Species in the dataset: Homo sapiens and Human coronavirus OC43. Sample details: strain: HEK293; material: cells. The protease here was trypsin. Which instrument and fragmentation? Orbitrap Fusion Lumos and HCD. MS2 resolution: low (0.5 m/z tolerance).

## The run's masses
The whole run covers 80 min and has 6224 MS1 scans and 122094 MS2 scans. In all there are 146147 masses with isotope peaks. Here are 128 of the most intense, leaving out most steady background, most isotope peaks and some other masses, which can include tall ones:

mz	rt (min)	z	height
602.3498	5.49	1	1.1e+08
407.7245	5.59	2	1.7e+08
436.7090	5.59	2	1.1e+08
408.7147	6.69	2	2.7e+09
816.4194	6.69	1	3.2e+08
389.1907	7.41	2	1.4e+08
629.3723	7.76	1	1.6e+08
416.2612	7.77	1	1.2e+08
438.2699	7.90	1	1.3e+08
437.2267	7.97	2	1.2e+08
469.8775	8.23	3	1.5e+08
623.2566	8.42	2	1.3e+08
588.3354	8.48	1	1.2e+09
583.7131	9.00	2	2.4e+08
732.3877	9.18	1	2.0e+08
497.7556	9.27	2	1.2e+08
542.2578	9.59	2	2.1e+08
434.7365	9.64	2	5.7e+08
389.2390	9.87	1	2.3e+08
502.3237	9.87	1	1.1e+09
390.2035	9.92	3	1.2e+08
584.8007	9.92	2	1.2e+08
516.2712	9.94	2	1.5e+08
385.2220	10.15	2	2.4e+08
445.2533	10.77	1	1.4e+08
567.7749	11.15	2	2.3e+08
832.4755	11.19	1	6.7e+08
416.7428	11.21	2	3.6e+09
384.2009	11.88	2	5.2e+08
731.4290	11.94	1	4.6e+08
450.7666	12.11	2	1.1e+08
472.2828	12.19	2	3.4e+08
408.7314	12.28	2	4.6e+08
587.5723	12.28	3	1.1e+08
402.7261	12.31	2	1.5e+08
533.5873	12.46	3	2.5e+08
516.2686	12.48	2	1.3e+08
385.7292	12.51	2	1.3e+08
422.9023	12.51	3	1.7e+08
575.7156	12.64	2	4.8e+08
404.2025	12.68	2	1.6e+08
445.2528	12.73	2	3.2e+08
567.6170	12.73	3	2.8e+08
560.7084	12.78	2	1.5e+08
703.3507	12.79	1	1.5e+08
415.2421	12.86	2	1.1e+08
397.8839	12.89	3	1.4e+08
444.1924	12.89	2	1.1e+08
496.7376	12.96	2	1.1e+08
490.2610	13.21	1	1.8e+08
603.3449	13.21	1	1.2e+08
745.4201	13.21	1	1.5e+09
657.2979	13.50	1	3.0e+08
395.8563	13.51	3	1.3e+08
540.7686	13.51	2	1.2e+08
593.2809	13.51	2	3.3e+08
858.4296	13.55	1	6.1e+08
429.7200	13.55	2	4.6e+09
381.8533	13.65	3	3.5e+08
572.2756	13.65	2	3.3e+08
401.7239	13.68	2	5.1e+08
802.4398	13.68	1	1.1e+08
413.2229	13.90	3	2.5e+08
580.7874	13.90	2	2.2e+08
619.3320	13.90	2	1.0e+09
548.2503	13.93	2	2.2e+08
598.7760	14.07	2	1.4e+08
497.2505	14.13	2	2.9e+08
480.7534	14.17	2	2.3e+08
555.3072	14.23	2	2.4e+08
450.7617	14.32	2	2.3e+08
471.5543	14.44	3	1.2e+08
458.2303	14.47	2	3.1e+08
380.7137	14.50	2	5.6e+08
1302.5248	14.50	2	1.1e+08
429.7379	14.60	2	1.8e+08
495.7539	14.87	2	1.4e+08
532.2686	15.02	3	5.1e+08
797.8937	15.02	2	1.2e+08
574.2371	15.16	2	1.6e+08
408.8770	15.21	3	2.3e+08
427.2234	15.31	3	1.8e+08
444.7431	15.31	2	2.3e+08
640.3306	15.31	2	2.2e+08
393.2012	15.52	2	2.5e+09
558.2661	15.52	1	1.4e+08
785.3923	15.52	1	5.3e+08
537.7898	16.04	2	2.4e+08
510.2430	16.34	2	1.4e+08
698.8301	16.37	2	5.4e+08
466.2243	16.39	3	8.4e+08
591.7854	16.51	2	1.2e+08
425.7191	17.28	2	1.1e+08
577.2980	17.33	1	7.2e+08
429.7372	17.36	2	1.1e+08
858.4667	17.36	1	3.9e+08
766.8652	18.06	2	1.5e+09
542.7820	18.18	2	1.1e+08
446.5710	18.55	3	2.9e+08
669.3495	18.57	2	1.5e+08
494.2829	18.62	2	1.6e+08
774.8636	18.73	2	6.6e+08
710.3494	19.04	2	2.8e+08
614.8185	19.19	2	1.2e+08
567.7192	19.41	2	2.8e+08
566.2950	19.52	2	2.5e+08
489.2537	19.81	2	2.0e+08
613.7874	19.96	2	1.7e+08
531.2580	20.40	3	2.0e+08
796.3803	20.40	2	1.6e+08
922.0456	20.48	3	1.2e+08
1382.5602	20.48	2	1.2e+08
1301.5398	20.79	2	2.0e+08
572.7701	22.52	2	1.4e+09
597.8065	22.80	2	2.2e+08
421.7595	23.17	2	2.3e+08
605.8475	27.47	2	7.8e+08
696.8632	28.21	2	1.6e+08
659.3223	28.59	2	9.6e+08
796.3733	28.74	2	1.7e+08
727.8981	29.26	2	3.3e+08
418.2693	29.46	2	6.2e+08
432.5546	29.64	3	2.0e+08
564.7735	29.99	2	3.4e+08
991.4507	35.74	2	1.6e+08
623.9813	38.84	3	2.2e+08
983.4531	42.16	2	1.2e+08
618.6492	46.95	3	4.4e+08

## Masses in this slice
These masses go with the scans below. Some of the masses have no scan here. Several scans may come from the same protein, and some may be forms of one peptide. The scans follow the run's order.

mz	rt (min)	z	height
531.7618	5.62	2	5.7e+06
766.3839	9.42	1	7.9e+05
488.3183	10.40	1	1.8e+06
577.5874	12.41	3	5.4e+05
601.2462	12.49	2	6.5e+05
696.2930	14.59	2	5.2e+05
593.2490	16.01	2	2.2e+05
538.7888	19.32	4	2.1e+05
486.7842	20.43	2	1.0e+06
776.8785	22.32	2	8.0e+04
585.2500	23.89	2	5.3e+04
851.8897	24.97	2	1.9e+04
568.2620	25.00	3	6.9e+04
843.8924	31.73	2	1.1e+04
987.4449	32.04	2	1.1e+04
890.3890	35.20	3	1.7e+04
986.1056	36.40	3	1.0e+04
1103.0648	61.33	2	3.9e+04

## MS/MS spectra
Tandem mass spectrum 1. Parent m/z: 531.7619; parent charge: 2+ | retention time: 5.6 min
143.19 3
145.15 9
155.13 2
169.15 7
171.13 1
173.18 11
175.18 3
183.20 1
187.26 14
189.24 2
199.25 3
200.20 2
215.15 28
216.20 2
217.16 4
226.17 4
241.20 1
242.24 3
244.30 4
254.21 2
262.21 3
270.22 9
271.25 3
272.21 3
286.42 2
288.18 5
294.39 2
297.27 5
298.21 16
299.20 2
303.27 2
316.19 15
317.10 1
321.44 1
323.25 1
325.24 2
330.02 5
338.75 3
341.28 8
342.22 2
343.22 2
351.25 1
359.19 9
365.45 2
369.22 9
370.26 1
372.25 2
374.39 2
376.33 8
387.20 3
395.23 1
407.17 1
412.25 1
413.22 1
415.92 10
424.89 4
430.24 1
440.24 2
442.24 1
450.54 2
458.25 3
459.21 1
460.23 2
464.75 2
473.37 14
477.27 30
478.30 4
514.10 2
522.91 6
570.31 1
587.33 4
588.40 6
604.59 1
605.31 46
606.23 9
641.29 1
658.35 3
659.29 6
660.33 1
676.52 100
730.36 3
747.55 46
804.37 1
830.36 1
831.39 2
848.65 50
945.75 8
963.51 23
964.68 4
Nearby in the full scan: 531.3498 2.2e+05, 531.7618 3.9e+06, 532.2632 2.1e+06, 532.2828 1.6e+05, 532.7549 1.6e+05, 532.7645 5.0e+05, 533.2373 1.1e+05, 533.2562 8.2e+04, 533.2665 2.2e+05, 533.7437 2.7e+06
What it could be:
1. VDTAAQTNSR [0.99]
Source protein: Insulin receptor substrate 1 (IRS1, P35568)
Ion assignments: 175.18 (y1); 262.21 (y2); 376.33 (y3); 477.27 (y4); 605.31 (y5); 303.27 (y5++); 676.52 (y6); 338.75 (y6++); 747.55 (y7); 848.65 (y8); 424.89 (y8++); 963.51 (y9); 215.15 (b2); 316.19 (b3); 387.20 (b4); 458.25 (b5); 587.33 (y5-H2O); 588.40 (y5-NH3); 658.35 (y6-H2O); 730.36 (y7-NH3); 415.92 (y8-H2O++); 473.37 (y9-H2O++); 298.21 (b3-H2O); 369.22 (b4-H2O); 187.26 (a2); 288.18 (a3); 359.19 (y3-NH3 or a4); 522.91 (precursor-H2O++); 370.26 (b4-H2O M+1); 459.21 (b5 M+1); 478.30 (y4 M+1); 606.23 (y5 M+1); 964.68 (y9 M+1)

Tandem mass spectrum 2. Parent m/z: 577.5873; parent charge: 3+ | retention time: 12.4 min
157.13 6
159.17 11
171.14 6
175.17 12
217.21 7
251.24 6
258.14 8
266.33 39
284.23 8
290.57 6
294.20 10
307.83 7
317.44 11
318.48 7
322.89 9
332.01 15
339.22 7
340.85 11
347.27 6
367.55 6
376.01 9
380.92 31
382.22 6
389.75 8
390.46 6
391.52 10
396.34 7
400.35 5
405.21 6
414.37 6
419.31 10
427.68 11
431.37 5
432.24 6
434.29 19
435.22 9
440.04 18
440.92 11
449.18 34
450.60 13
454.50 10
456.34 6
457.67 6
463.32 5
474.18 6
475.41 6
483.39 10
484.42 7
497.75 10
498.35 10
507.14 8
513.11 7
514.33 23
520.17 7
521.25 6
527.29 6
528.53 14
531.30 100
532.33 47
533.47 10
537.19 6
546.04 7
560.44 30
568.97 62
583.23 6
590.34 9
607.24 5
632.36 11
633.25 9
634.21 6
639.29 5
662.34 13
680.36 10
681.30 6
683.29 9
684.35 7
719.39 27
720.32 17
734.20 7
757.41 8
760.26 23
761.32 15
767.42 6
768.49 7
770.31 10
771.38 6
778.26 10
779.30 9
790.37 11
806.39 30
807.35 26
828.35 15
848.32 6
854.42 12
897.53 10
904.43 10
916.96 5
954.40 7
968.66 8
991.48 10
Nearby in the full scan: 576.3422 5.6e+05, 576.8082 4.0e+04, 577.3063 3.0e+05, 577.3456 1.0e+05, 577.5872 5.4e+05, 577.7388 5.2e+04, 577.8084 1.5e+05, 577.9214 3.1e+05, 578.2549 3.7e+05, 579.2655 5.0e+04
What it could be:
1. RHSS[Phospho]ETFSSTPSATR [0.60]
2. RHS[Phospho]SETFSSTPSATR [0.35]
The doubt is over which residue is modified.
Source protein: Insulin receptor substrate 1 (IRS1, P35568)
Ion assignments under the best match: 175.17 (y1); 347.27 (y3); 434.29 (y4); 531.30 (y5); 632.36 (y6); 806.39 (y8); 294.20 (b2); 778.26 (b6); 389.75 (b6++); 463.32 (b7++); 157.13 (y1-H2O); 258.14 (y2-H2O); 514.33 (y5-NH3); 680.36 (b6-H3PO4); 760.26 (b6-H2O); 340.85 (b6-H3PO4++); 414.37 (b7-H3PO4++); 457.67 (b8-H3PO4++); 497.75 (b8-H2O++); 266.33 (y5++ or a2); 719.39 (y7 or y13++); 532.33 (y5 M+1); 681.30 (b6-H3PO4 M+1)

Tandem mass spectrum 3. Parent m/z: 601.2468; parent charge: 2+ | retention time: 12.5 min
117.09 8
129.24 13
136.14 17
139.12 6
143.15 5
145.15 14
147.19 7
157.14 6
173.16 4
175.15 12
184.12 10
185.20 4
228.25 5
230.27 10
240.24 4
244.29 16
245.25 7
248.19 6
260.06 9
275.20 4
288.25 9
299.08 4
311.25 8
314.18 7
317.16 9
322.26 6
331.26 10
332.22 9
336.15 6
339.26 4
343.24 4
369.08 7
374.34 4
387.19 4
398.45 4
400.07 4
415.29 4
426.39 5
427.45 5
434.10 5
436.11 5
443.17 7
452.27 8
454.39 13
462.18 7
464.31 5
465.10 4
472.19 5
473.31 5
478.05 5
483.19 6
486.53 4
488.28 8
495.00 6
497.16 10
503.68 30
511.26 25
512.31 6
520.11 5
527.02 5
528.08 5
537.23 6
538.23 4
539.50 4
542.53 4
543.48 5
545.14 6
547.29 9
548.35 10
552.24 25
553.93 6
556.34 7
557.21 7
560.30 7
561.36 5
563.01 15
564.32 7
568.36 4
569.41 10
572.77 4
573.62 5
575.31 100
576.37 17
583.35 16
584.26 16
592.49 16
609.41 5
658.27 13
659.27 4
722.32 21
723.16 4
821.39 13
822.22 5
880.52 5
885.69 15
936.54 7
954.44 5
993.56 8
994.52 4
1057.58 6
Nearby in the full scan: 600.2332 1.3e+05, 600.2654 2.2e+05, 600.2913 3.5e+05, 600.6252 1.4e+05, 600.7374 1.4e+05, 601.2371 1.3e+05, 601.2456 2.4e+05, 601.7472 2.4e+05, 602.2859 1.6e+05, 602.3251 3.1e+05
What it could be:
1. GSGDYM[Oxidation]PM[Oxidation]SPK [0.99]
Source protein: Insulin receptor substrate 1 (IRS1, P35568)
Ion assignments: 147.19 (y1); 244.29 (y2); 331.26 (y3); 575.31 (y5); 288.25 (y5++); 722.32 (y6); 885.69 (y7); 1057.58 (y9); 145.15 (b2); 317.16 (b4); 129.24 (y1-H2O); 184.12 (b3-H2O); 299.08 (b4-H2O); 462.18 (b5-H2O); 117.09 (a2); 592.49 (precursor-H2O++); 136.14 (imm Y); 576.37 (y5 M+1); 723.16 (y6 M+1)

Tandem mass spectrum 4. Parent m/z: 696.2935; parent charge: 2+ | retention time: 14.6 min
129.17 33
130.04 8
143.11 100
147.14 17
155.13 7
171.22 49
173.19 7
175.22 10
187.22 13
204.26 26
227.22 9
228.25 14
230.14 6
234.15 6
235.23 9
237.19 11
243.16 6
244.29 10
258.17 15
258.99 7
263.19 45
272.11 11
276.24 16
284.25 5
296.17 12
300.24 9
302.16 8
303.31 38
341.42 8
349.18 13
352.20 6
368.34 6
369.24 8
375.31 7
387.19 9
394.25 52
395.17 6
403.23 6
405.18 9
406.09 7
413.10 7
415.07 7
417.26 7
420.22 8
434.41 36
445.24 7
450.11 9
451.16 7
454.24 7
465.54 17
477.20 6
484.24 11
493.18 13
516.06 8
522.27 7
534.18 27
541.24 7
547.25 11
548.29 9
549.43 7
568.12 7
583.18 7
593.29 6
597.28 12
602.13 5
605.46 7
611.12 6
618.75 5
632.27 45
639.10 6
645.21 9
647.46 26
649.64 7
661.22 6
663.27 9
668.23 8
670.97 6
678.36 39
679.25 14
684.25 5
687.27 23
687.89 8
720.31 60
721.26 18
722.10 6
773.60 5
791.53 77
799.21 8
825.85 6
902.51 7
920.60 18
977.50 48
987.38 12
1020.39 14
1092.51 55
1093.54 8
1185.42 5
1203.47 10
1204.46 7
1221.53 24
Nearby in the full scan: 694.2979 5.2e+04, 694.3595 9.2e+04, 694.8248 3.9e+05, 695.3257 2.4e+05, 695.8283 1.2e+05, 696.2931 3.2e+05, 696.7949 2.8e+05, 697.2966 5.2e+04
What it could be:
1. GLEDGEAGEEEEK [0.99]
Source protein: Splicing factor ESS-2 homolog (ESS2, Q96DF8)
Ion assignments: 147.14 (y1); 276.24 (y2); 405.18 (y3); 534.18 (y4); 663.27 (y5); 720.31 (y6); 791.53 (y7); 920.60 (y8); 977.50 (y9); 1092.51 (y10); 1221.53 (y11); 171.22 (b2); 300.24 (b3); 987.38 (b10); 129.17 (y1-H2O); 258.17 (y2-H2O); 902.51 (y8-H2O); 454.24 (b5-H2O); 143.11 (a2); 272.11 (a3); 687.27 (precursor-H2O++); 721.26 (y6 M+1); 1093.54 (y10 M+1)

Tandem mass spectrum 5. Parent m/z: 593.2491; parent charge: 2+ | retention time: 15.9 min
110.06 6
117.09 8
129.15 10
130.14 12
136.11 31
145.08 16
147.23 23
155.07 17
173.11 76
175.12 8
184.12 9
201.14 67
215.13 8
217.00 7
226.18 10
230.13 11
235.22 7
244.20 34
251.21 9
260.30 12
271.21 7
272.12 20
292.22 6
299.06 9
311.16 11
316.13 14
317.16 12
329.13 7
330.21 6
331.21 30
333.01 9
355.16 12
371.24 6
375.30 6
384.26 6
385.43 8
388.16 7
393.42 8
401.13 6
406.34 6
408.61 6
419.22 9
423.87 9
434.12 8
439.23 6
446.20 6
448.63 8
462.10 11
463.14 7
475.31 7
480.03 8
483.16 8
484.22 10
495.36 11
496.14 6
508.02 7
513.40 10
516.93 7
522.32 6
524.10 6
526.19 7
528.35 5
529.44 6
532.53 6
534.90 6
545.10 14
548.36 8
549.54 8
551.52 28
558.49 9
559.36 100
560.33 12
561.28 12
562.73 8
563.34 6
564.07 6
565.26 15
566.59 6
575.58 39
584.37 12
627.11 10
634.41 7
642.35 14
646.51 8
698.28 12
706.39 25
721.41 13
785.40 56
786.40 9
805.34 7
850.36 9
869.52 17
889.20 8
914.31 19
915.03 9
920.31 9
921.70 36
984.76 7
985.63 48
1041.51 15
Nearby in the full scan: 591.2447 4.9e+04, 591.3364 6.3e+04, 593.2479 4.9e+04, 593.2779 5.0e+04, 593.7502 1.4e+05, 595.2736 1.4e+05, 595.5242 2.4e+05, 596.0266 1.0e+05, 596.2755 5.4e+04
Against scan 3, the neutral mass is about 16.00 Da lighter. Shared peaks include scan 3's b2, b4, y1, y2 and y3. Moved by the same mass: scan 3's y5 to 559.36, y6 to 706.39, y7 to 869.52, y9 to 1041.51.
What it could be:
1. GSGDYM[Oxidation]PMSPK [0.60]
2. GSGDYMPM[Oxidation]SPK [0.40]
The doubt is over which residue is modified.
Source protein: Insulin receptor substrate 1 (IRS1, P35568)
Ion assignments under the best match: 147.23 (y1); 244.20 (y2); 331.21 (y3); 559.36 (y5); 706.39 (y6); 869.52 (y7); 1041.51 (y9); 145.08 (b2); 317.16 (b4); 129.15 (y1-H2O); 130.14 (y1-NH3); 226.18 (y2-H2O); 184.12 (b3-H2O); 117.09 (a2); 584.37 (precursor-H2O++); 136.11 (imm Y); 560.33 (y5 M+1)

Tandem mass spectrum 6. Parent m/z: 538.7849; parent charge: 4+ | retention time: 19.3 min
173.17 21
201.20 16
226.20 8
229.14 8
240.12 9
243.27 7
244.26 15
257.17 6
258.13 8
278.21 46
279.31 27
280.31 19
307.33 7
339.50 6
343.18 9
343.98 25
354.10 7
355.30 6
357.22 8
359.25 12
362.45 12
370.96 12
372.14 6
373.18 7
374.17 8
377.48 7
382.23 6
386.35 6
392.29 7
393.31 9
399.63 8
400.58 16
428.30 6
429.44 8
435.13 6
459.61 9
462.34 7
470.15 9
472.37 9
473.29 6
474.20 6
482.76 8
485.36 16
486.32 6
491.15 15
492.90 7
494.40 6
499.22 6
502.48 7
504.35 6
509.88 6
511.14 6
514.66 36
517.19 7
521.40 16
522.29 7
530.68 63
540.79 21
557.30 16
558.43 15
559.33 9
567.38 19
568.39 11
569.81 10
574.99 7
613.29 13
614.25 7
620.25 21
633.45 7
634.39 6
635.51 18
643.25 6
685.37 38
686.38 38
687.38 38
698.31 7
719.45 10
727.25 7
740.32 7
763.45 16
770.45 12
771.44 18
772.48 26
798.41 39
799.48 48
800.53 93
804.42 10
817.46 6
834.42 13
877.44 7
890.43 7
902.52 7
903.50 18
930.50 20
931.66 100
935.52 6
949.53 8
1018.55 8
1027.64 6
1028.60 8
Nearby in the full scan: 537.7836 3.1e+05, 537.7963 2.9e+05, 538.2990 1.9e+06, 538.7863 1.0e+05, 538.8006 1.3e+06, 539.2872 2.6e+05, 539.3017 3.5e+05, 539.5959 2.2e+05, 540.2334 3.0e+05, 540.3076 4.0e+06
What it could be:
1. AREQQQQQQPLLHPPEPK [0.99]
Source protein: Insulin receptor substrate 1 (IRS1, P35568)
Ion assignments: 244.26 (y2); 373.18 (y3); 470.15 (y4); 567.38 (y5); 817.46 (y7); 930.50 (y8); 1027.64 (y9); 514.66 (y9++); 770.45 (y13++); 834.42 (y14++); 357.22 (b3); 485.36 (b4); 613.29 (b5); 226.20 (y2-H2O); 686.38 (y6-H2O); 799.48 (y7-H2O); 486.32 (b4 M+1); 614.25 (b5 M+1)

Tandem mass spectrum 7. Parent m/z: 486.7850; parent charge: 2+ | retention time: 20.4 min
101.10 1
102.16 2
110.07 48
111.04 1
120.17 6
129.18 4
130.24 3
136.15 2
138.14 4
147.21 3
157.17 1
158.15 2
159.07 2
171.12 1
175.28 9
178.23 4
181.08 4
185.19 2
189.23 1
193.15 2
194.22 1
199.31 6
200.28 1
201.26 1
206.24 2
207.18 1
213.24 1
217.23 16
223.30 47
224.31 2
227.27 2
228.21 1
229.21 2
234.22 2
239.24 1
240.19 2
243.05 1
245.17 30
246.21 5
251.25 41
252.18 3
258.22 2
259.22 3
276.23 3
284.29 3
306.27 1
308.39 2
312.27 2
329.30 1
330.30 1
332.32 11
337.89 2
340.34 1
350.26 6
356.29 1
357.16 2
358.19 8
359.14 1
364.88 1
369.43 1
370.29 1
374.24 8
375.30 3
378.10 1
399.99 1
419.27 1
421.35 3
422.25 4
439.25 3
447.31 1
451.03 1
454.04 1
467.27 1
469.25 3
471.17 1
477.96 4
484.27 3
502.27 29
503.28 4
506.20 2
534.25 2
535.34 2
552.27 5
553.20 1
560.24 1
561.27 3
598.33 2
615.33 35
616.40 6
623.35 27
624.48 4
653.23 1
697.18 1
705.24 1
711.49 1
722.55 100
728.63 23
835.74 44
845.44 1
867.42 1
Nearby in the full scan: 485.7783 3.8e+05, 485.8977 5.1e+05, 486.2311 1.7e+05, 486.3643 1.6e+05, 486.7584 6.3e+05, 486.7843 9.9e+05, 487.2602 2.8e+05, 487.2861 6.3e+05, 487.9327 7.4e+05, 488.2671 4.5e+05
What it could be:
1. HLVALYTR [0.99]
Source protein: Insulin receptor substrate 1 (IRS1, P35568)
Ion assignments: 175.28 (y1); 276.23 (y2); 439.25 (y3); 552.27 (y4); 623.35 (y5); 722.55 (y6); 835.74 (y7); 251.25 (b2); 350.26 (b3); 258.22 (y2-H2O); 259.22 (y2-NH3); 422.25 (y3-NH3); 332.32 (b3-H2O); 223.30 (a2); 136.15 (imm Y); 553.20 (y4 M+1); 624.48 (y5 M+1)

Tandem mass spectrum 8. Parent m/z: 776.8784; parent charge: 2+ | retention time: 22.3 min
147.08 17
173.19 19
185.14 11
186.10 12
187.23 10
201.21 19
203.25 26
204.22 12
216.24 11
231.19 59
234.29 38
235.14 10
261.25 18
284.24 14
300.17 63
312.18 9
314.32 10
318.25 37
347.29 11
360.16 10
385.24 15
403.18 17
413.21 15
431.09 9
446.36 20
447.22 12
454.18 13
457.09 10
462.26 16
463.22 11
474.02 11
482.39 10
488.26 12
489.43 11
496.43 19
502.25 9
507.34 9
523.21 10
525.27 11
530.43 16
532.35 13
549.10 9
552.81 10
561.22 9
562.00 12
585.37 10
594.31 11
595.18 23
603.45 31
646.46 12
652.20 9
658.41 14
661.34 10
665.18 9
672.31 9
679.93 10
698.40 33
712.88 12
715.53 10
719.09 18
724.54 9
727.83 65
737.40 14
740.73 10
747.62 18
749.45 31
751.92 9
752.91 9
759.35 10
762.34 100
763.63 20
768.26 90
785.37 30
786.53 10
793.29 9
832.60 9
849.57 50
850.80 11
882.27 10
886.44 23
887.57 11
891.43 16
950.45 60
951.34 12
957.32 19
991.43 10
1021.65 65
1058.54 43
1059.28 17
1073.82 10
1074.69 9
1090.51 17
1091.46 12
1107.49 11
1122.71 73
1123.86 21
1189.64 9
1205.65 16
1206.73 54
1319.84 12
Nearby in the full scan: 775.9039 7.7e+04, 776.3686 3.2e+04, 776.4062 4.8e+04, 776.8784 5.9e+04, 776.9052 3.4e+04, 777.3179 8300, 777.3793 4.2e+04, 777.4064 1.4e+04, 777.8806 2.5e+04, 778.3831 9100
What it could be:
1. TESITATSPASM[Oxidation]VGGK [0.99]
Source protein: Insulin receptor substrate 1 (IRS1, P35568)
Ion assignments: 204.22 (y2); 261.25 (y3); 507.34 (y5); 594.31 (y6); 762.34 (y8); 849.57 (y9); 950.45 (y10); 1021.65 (y11); 1122.71 (y12); 562.00 (y12++); 231.19 (b2); 318.25 (b3); 532.35 (b5); 603.45 (b6); 300.17 (b3-H2O); 585.37 (b6-H2O); 203.25 (a2); 768.26 (precursor-H2O++); 951.34 (y10 M+1); 1123.86 (y12 M+1)

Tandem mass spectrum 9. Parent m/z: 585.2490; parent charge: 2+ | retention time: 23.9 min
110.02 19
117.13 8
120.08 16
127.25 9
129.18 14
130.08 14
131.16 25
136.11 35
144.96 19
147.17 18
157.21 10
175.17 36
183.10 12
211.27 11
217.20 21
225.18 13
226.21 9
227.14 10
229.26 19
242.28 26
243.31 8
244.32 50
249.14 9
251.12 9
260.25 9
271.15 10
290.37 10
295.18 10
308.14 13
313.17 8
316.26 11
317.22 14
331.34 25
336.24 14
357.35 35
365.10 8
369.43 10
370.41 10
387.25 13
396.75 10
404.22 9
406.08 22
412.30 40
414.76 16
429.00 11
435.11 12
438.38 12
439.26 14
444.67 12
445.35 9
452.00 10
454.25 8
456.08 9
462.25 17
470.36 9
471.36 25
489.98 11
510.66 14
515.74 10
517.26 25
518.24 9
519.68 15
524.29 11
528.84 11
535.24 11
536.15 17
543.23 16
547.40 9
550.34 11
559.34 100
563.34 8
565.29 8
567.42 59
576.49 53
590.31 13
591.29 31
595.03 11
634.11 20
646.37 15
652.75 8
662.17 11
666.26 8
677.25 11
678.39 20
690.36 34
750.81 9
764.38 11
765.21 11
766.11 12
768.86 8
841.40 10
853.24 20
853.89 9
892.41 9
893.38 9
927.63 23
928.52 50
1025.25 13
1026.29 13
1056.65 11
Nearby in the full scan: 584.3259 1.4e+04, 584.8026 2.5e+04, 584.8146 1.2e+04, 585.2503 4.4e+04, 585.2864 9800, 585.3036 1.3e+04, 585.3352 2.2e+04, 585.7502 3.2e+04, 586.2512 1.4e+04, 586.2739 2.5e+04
Against scan 3, this peptide measures about 32.00 Da lighter. Recurring here: scan 3's b2, b4, y1, y2 and y3. Moved by the same mass: scan 3's y6 to 690.36, y7 to 853.24.
What it could be:
1. GSGDYMPMSPK [0.99]
Source protein: Insulin receptor substrate 1 (IRS1, P35568)
Ion assignments: 147.17 (y1); 244.32 (y2); 331.34 (y3); 462.25 (y4); 559.34 (y5); 690.36 (y6); 853.24 (y7); 144.96 (b2); 317.22 (b4); 129.18 (y1-H2O); 117.13 (a2); 576.49 (precursor-H2O++); 136.11 (imm Y)

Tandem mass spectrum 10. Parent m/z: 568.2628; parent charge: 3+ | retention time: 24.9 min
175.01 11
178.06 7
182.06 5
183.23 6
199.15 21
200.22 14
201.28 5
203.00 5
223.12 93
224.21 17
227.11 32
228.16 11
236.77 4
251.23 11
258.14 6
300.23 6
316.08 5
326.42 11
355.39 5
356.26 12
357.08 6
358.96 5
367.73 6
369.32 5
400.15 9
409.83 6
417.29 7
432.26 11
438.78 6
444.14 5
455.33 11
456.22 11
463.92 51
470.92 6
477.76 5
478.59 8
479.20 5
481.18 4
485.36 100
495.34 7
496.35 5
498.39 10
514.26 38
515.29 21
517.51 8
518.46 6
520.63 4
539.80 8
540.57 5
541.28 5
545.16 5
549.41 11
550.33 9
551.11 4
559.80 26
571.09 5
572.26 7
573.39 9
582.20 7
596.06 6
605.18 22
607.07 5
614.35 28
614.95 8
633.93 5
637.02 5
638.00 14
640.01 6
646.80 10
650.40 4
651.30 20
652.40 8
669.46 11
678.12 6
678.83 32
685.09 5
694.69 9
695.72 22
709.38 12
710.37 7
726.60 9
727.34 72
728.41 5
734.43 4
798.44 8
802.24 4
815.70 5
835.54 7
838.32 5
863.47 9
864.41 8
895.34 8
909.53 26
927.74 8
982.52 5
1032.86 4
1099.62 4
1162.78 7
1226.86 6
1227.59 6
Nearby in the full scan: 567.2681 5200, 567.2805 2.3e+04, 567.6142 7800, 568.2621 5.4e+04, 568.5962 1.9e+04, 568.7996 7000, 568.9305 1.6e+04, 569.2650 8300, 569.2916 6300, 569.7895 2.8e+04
What it could be:
1. SYPEEGLEM[Oxidation]HPLER [0.99]
Source protein: Insulin receptor substrate 1 (IRS1, P35568)
Ion assignments: 175.01 (y1); 417.29 (y3); 514.26 (y4); 651.30 (y5); 326.42 (y5++); 798.44 (y6); 463.92 (y7++); 549.41 (y9++); 727.34 (y12++); 485.36 (y12+++); 251.23 (b2); 455.33 (y7-H2O++); 669.46 (y11-H2O++); 223.12 (a2); 400.15 (y3-NH3 or y6++); 652.40 (y5 M+1)

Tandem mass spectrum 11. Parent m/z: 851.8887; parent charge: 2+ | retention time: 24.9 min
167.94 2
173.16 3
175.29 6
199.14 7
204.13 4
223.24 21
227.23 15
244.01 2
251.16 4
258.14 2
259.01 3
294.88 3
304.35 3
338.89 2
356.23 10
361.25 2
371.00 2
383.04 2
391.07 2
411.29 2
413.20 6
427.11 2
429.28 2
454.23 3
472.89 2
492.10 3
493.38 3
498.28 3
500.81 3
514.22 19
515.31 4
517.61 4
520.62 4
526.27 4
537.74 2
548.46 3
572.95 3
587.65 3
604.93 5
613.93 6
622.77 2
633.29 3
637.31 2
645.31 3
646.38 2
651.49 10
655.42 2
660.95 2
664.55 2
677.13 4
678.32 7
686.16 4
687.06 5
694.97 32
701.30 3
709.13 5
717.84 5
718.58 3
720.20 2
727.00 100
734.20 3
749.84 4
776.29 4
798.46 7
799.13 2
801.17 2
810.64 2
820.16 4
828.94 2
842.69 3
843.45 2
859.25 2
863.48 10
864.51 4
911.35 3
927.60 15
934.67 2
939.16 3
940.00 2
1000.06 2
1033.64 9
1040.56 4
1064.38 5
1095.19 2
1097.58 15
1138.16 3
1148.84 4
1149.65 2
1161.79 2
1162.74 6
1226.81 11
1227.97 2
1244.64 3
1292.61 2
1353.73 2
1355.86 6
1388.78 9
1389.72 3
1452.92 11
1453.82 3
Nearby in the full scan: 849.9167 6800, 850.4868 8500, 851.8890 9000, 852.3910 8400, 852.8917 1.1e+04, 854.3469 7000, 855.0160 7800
The same neutral mass as scan 10, in a different charge state and at about the same time. Recurring here: that scan's b2, y1, y4, y5, y6 and y12++.
What it could be:
1. SYPEEGLEM[Oxidation]HPLER [0.99]
Source protein: Insulin receptor substrate 1 (IRS1, P35568)
Ion assignments: 175.29 (y1); 304.35 (y2); 514.22 (y4); 651.49 (y5); 798.46 (y6); 927.60 (y7); 1040.56 (y8); 1097.58 (y9); 1226.81 (y10); 1355.86 (y11); 1452.92 (y12); 727.00 (y12++); 251.16 (b2); 645.31 (b6-H2O); 223.24 (a2); 515.31 (y4 M+1); 1227.97 (y10 M+1); 1453.82 (y12 M+1)

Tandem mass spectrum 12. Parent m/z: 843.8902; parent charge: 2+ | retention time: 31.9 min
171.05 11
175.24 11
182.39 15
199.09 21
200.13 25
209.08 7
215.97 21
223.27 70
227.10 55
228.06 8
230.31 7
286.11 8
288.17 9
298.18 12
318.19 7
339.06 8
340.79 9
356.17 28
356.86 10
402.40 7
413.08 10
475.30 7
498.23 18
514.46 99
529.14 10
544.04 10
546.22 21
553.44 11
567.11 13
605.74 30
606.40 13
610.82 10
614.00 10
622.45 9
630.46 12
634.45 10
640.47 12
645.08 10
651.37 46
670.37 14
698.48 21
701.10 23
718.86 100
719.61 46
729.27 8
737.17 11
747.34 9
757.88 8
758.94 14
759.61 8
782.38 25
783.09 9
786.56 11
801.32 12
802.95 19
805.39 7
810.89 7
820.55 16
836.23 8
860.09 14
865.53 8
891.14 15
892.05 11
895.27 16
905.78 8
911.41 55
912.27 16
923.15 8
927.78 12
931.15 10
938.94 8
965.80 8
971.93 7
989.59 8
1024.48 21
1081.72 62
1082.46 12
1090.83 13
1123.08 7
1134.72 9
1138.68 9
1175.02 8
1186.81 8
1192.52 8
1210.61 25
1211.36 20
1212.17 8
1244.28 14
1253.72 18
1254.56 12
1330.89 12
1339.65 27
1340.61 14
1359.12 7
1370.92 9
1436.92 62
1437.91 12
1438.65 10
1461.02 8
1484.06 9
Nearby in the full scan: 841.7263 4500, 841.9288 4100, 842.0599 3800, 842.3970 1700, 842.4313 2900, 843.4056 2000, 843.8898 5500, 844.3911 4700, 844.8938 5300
Compared with scan 11, the neutral mass is about 16.00 Da lighter. Shared peaks include scan 11's y1, y4 and y5. Moved by the same mass: that scan's y6 to 782.38, y7 to 911.41, y8 to 1024.48, y9 to 1081.72, y10 to 1210.61.
What it could be:
1. SYPEEGLEMHPLER [0.99]
Source protein: Insulin receptor substrate 1 (IRS1, P35568)
Ion assignments: 175.24 (y1); 514.46 (y4); 651.37 (y5); 782.38 (y6); 911.41 (y7); 1024.48 (y8); 1081.72 (y9); 1210.61 (y10); 605.74 (y10++); 1339.65 (y11); 670.37 (y11++); 1436.92 (y12); 718.86 (y12++); 606.40 (b5); 286.11 (y2-H2O); 1192.52 (y10-H2O); 223.27 (a2); 912.27 (y7 M+1); 1340.61 (y11 M+1); 1437.91 (y12 M+1)

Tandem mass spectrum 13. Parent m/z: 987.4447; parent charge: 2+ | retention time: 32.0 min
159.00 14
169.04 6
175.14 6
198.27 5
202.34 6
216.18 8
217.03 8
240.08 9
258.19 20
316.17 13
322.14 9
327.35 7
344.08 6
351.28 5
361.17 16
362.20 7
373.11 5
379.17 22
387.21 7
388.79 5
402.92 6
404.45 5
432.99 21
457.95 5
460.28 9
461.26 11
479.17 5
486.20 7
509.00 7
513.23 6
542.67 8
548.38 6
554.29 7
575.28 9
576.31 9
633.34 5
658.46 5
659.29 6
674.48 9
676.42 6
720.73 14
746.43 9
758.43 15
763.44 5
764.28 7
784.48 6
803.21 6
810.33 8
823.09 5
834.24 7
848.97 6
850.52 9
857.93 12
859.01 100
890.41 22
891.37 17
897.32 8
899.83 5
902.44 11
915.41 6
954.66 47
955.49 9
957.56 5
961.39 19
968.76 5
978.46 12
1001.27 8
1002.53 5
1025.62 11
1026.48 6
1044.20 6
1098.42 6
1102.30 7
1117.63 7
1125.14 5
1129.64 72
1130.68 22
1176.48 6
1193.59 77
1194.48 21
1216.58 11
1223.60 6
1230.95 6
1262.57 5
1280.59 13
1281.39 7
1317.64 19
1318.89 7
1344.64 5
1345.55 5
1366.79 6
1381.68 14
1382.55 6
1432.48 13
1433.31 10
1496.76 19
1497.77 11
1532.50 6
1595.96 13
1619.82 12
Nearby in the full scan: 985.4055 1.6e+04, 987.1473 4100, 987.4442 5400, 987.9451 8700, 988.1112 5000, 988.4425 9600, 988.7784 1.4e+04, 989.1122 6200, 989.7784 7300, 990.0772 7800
What it could be:
1. QSYVDTSPAAPVSYADM[Oxidation]R [0.99]
Source protein: Insulin receptor substrate 1 (IRS1, P35568)
Ion assignments: 175.14 (y1); 322.14 (y2); 758.43 (y6); 954.66 (y8); 1025.62 (y9); 1193.59 (y11); 1280.59 (y12); 1381.68 (y13); 1496.76 (y14); 1595.96 (y15); 216.18 (b2); 379.17 (b3); 1117.63 (b11); 1216.58 (b12); 1262.57 (y12-H2O); 198.27 (b2-H2O); 361.17 (b3-H2O); 460.28 (b4-H2O); 461.26 (b4-NH3); 575.28 (b5-H2O); 676.42 (b6-H2O); 763.44 (b7-H2O); 764.28 (b7-NH3); 1002.53 (b10-H2O); 351.28 (a3); 850.52 (a8); 978.46 (precursor-H2O++); 955.49 (y8 M+1); 1026.48 (y9 M+1); 1194.48 (y11 M+1); 1382.55 (y13 M+1); 1497.77 (y14 M+1)

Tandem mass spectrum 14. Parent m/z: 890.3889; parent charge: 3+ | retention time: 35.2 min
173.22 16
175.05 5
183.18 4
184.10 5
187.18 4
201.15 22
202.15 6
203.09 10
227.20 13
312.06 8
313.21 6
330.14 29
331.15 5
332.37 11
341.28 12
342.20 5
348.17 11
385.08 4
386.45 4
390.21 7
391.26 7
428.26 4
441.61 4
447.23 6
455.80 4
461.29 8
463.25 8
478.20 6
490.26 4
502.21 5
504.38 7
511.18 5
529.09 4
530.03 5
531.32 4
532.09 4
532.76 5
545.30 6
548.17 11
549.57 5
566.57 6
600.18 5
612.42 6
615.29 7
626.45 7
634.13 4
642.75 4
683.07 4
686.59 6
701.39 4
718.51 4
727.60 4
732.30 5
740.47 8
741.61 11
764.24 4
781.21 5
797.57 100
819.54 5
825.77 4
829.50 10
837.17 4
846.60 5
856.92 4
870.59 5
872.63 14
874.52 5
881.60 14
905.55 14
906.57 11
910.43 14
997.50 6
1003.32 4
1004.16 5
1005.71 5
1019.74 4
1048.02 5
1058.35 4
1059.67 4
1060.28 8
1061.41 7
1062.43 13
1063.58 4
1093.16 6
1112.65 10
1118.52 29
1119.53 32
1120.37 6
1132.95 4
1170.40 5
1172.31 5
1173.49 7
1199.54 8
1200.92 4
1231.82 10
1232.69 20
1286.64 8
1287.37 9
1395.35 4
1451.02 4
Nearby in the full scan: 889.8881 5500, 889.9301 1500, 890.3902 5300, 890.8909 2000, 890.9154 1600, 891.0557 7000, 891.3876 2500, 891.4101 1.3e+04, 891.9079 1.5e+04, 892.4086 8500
What it could be:
1. LLYAATADDSSSSTSSDSLGGGYC[Carbamidomethyl]GAR [0.99]
Source protein: Insulin receptor substrate 1 (IRS1, P35568)
Ion assignments: 463.25 (y4); 626.45 (y5); 740.47 (y7); 797.57 (y8); 910.43 (y9); 997.50 (y10); 1112.65 (y11); 1199.54 (y12); 1286.64 (y13); 227.20 (b2); 461.29 (b4); 819.54 (b8)

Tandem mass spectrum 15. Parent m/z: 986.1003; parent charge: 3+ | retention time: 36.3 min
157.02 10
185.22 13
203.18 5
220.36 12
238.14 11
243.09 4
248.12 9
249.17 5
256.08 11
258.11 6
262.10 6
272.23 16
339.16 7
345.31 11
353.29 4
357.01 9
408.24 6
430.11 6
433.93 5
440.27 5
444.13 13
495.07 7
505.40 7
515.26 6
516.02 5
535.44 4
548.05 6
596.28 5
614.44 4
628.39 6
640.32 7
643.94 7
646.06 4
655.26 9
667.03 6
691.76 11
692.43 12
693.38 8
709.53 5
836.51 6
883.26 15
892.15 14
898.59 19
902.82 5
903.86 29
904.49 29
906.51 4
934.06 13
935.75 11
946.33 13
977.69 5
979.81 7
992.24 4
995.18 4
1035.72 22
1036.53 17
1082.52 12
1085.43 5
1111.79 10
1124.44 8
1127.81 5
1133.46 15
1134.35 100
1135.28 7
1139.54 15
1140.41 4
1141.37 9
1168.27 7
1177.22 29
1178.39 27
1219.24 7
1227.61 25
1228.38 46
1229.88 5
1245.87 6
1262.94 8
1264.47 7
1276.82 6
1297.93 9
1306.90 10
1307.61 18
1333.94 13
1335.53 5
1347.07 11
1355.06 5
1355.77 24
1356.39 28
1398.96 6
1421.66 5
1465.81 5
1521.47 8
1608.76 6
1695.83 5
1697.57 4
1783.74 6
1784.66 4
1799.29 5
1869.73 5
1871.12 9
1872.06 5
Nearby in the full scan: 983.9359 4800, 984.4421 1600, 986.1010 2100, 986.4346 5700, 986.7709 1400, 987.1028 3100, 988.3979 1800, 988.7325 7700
What it could be:
1. C[Carbamidomethyl]SPSATSPVSLSSSSTSGHGSTSDC[Carbamidomethyl]LFPR [0.99]
Source protein: Insulin receptor substrate 1 (IRS1, P35568)
Ion assignments: 272.23 (y2); 692.43 (y5); 1082.52 (y9); 1139.54 (y10); 1276.82 (y11); 1608.76 (y15); 1695.83 (y16); 892.15 (y17++); 1869.73 (y18); 935.75 (y18++); 992.24 (y19++); 1035.72 (y20++); 1177.22 (y23++); 1227.61 (y24++); 1306.90 (y26++); 903.86 (y27+++); 1398.96 (y28++); 248.12 (b2); 345.31 (b3); 157.02 (y1-H2O); 515.26 (y4-NH3); 1297.93 (y26-H2O++); 709.53 (b15-H2O++); 1133.46 (y22++ or b24++); 1333.94 (y12 or b27-H2O++); 1140.41 (y10 M+1)

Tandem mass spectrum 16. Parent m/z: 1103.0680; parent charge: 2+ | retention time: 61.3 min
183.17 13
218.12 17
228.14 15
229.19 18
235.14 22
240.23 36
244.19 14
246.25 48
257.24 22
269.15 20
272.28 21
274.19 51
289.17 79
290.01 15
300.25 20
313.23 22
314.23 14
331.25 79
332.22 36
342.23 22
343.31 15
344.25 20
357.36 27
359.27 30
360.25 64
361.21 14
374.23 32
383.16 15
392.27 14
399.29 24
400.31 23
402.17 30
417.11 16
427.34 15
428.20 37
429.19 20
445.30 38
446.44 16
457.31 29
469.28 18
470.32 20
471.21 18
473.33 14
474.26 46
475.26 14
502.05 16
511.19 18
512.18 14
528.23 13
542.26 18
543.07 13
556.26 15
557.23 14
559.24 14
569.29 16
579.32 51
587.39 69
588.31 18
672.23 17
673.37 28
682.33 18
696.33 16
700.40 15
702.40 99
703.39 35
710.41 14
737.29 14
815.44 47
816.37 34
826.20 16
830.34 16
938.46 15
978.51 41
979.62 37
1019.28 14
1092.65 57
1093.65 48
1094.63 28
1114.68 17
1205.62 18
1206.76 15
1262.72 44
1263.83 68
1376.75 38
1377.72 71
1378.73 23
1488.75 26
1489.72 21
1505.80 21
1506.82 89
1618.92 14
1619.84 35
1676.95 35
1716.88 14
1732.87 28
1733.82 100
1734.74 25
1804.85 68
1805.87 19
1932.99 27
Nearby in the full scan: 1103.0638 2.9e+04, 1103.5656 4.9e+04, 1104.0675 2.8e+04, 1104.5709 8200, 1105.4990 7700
What it could be:
1. LC[Carbamidomethyl]GAAGGLENGLNYIDLDLVK [0.99]
Source protein: Insulin receptor substrate 1 (IRS1, P35568)
Ion assignments: 246.25 (y2); 359.27 (y3); 474.26 (y4); 587.39 (y5); 702.40 (y6); 815.44 (y7); 978.51 (y8); 1092.65 (y9); 1205.62 (y10); 1262.72 (y11); 1376.75 (y12); 1505.80 (y13); 1618.92 (y14); 1732.87 (y16); 274.19 (b2); 331.25 (b3); 402.17 (b4); 473.33 (b5); 700.40 (b8); 228.14 (y2-H2O); 229.19 (y2-NH3); 342.23 (y3-NH3); 457.31 (y4-NH3); 1488.75 (y13-NH3); 313.23 (b3-H2O); 569.29 (b7-H2O); 682.33 (b8-H2O); 374.23 (a4); 559.24 (a7); 475.26 (y4 M+1); 588.31 (y5 M+1); 703.39 (y6 M+1); 1093.65 (y9 M+1); 1206.76 (y10 M+1); 1489.72 (y13-NH3 M+1)

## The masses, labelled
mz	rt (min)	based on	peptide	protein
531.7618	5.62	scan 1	VDTAAQTNSR	IRS1
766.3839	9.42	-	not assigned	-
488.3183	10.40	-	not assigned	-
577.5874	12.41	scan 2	RHSS[Phospho]ETFSSTPSATR (site uncertain)	IRS1
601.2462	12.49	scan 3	GSGDYM[Oxidation]PM[Oxidation]SPK	IRS1
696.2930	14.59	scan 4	GLEDGEAGEEEEK	ESS2
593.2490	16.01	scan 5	GSGDYM[Oxidation]PMSPK (site uncertain)	IRS1
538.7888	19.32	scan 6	AREQQQQQQPLLHPPEPK	IRS1
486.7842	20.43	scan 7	HLVALYTR	IRS1
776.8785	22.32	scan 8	TESITATSPASM[Oxidation]VGGK	IRS1
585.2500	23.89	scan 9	GSGDYMPMSPK	IRS1
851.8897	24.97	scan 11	SYPEEGLEM[Oxidation]HPLER	IRS1
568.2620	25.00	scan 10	SYPEEGLEM[Oxidation]HPLER	IRS1
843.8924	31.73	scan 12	SYPEEGLEMHPLER	IRS1
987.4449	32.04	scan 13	QSYVDTSPAAPVSYADM[Oxidation]R	IRS1
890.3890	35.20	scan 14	LLYAATADDSSSSTSSDSLGGGYC[Carbamidomethyl]GAR	IRS1
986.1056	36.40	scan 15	C[Carbamidomethyl]SPSATSPVSLSSSSTSGHGSTSDC[Carbamidomethyl]LFPR	IRS1
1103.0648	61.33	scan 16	LC[Carbamidomethyl]GAAGGLENGLNYIDLDLVK	IRS1

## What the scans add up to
- Scans 1, 2, 3, 5, 6, 7, 8, 9, 10, 11, 12, 13, 14, 15 and 16: 11 peptides of Insulin receptor substrate 1 (IRS1, P35568). These scans cover residues 82-89, 305-320, 382-410, 581-594, 628-638, 798-824, 845-854, 874-891, 999-1016, 1098-1112 and 1166-1186 of its 1242 residues.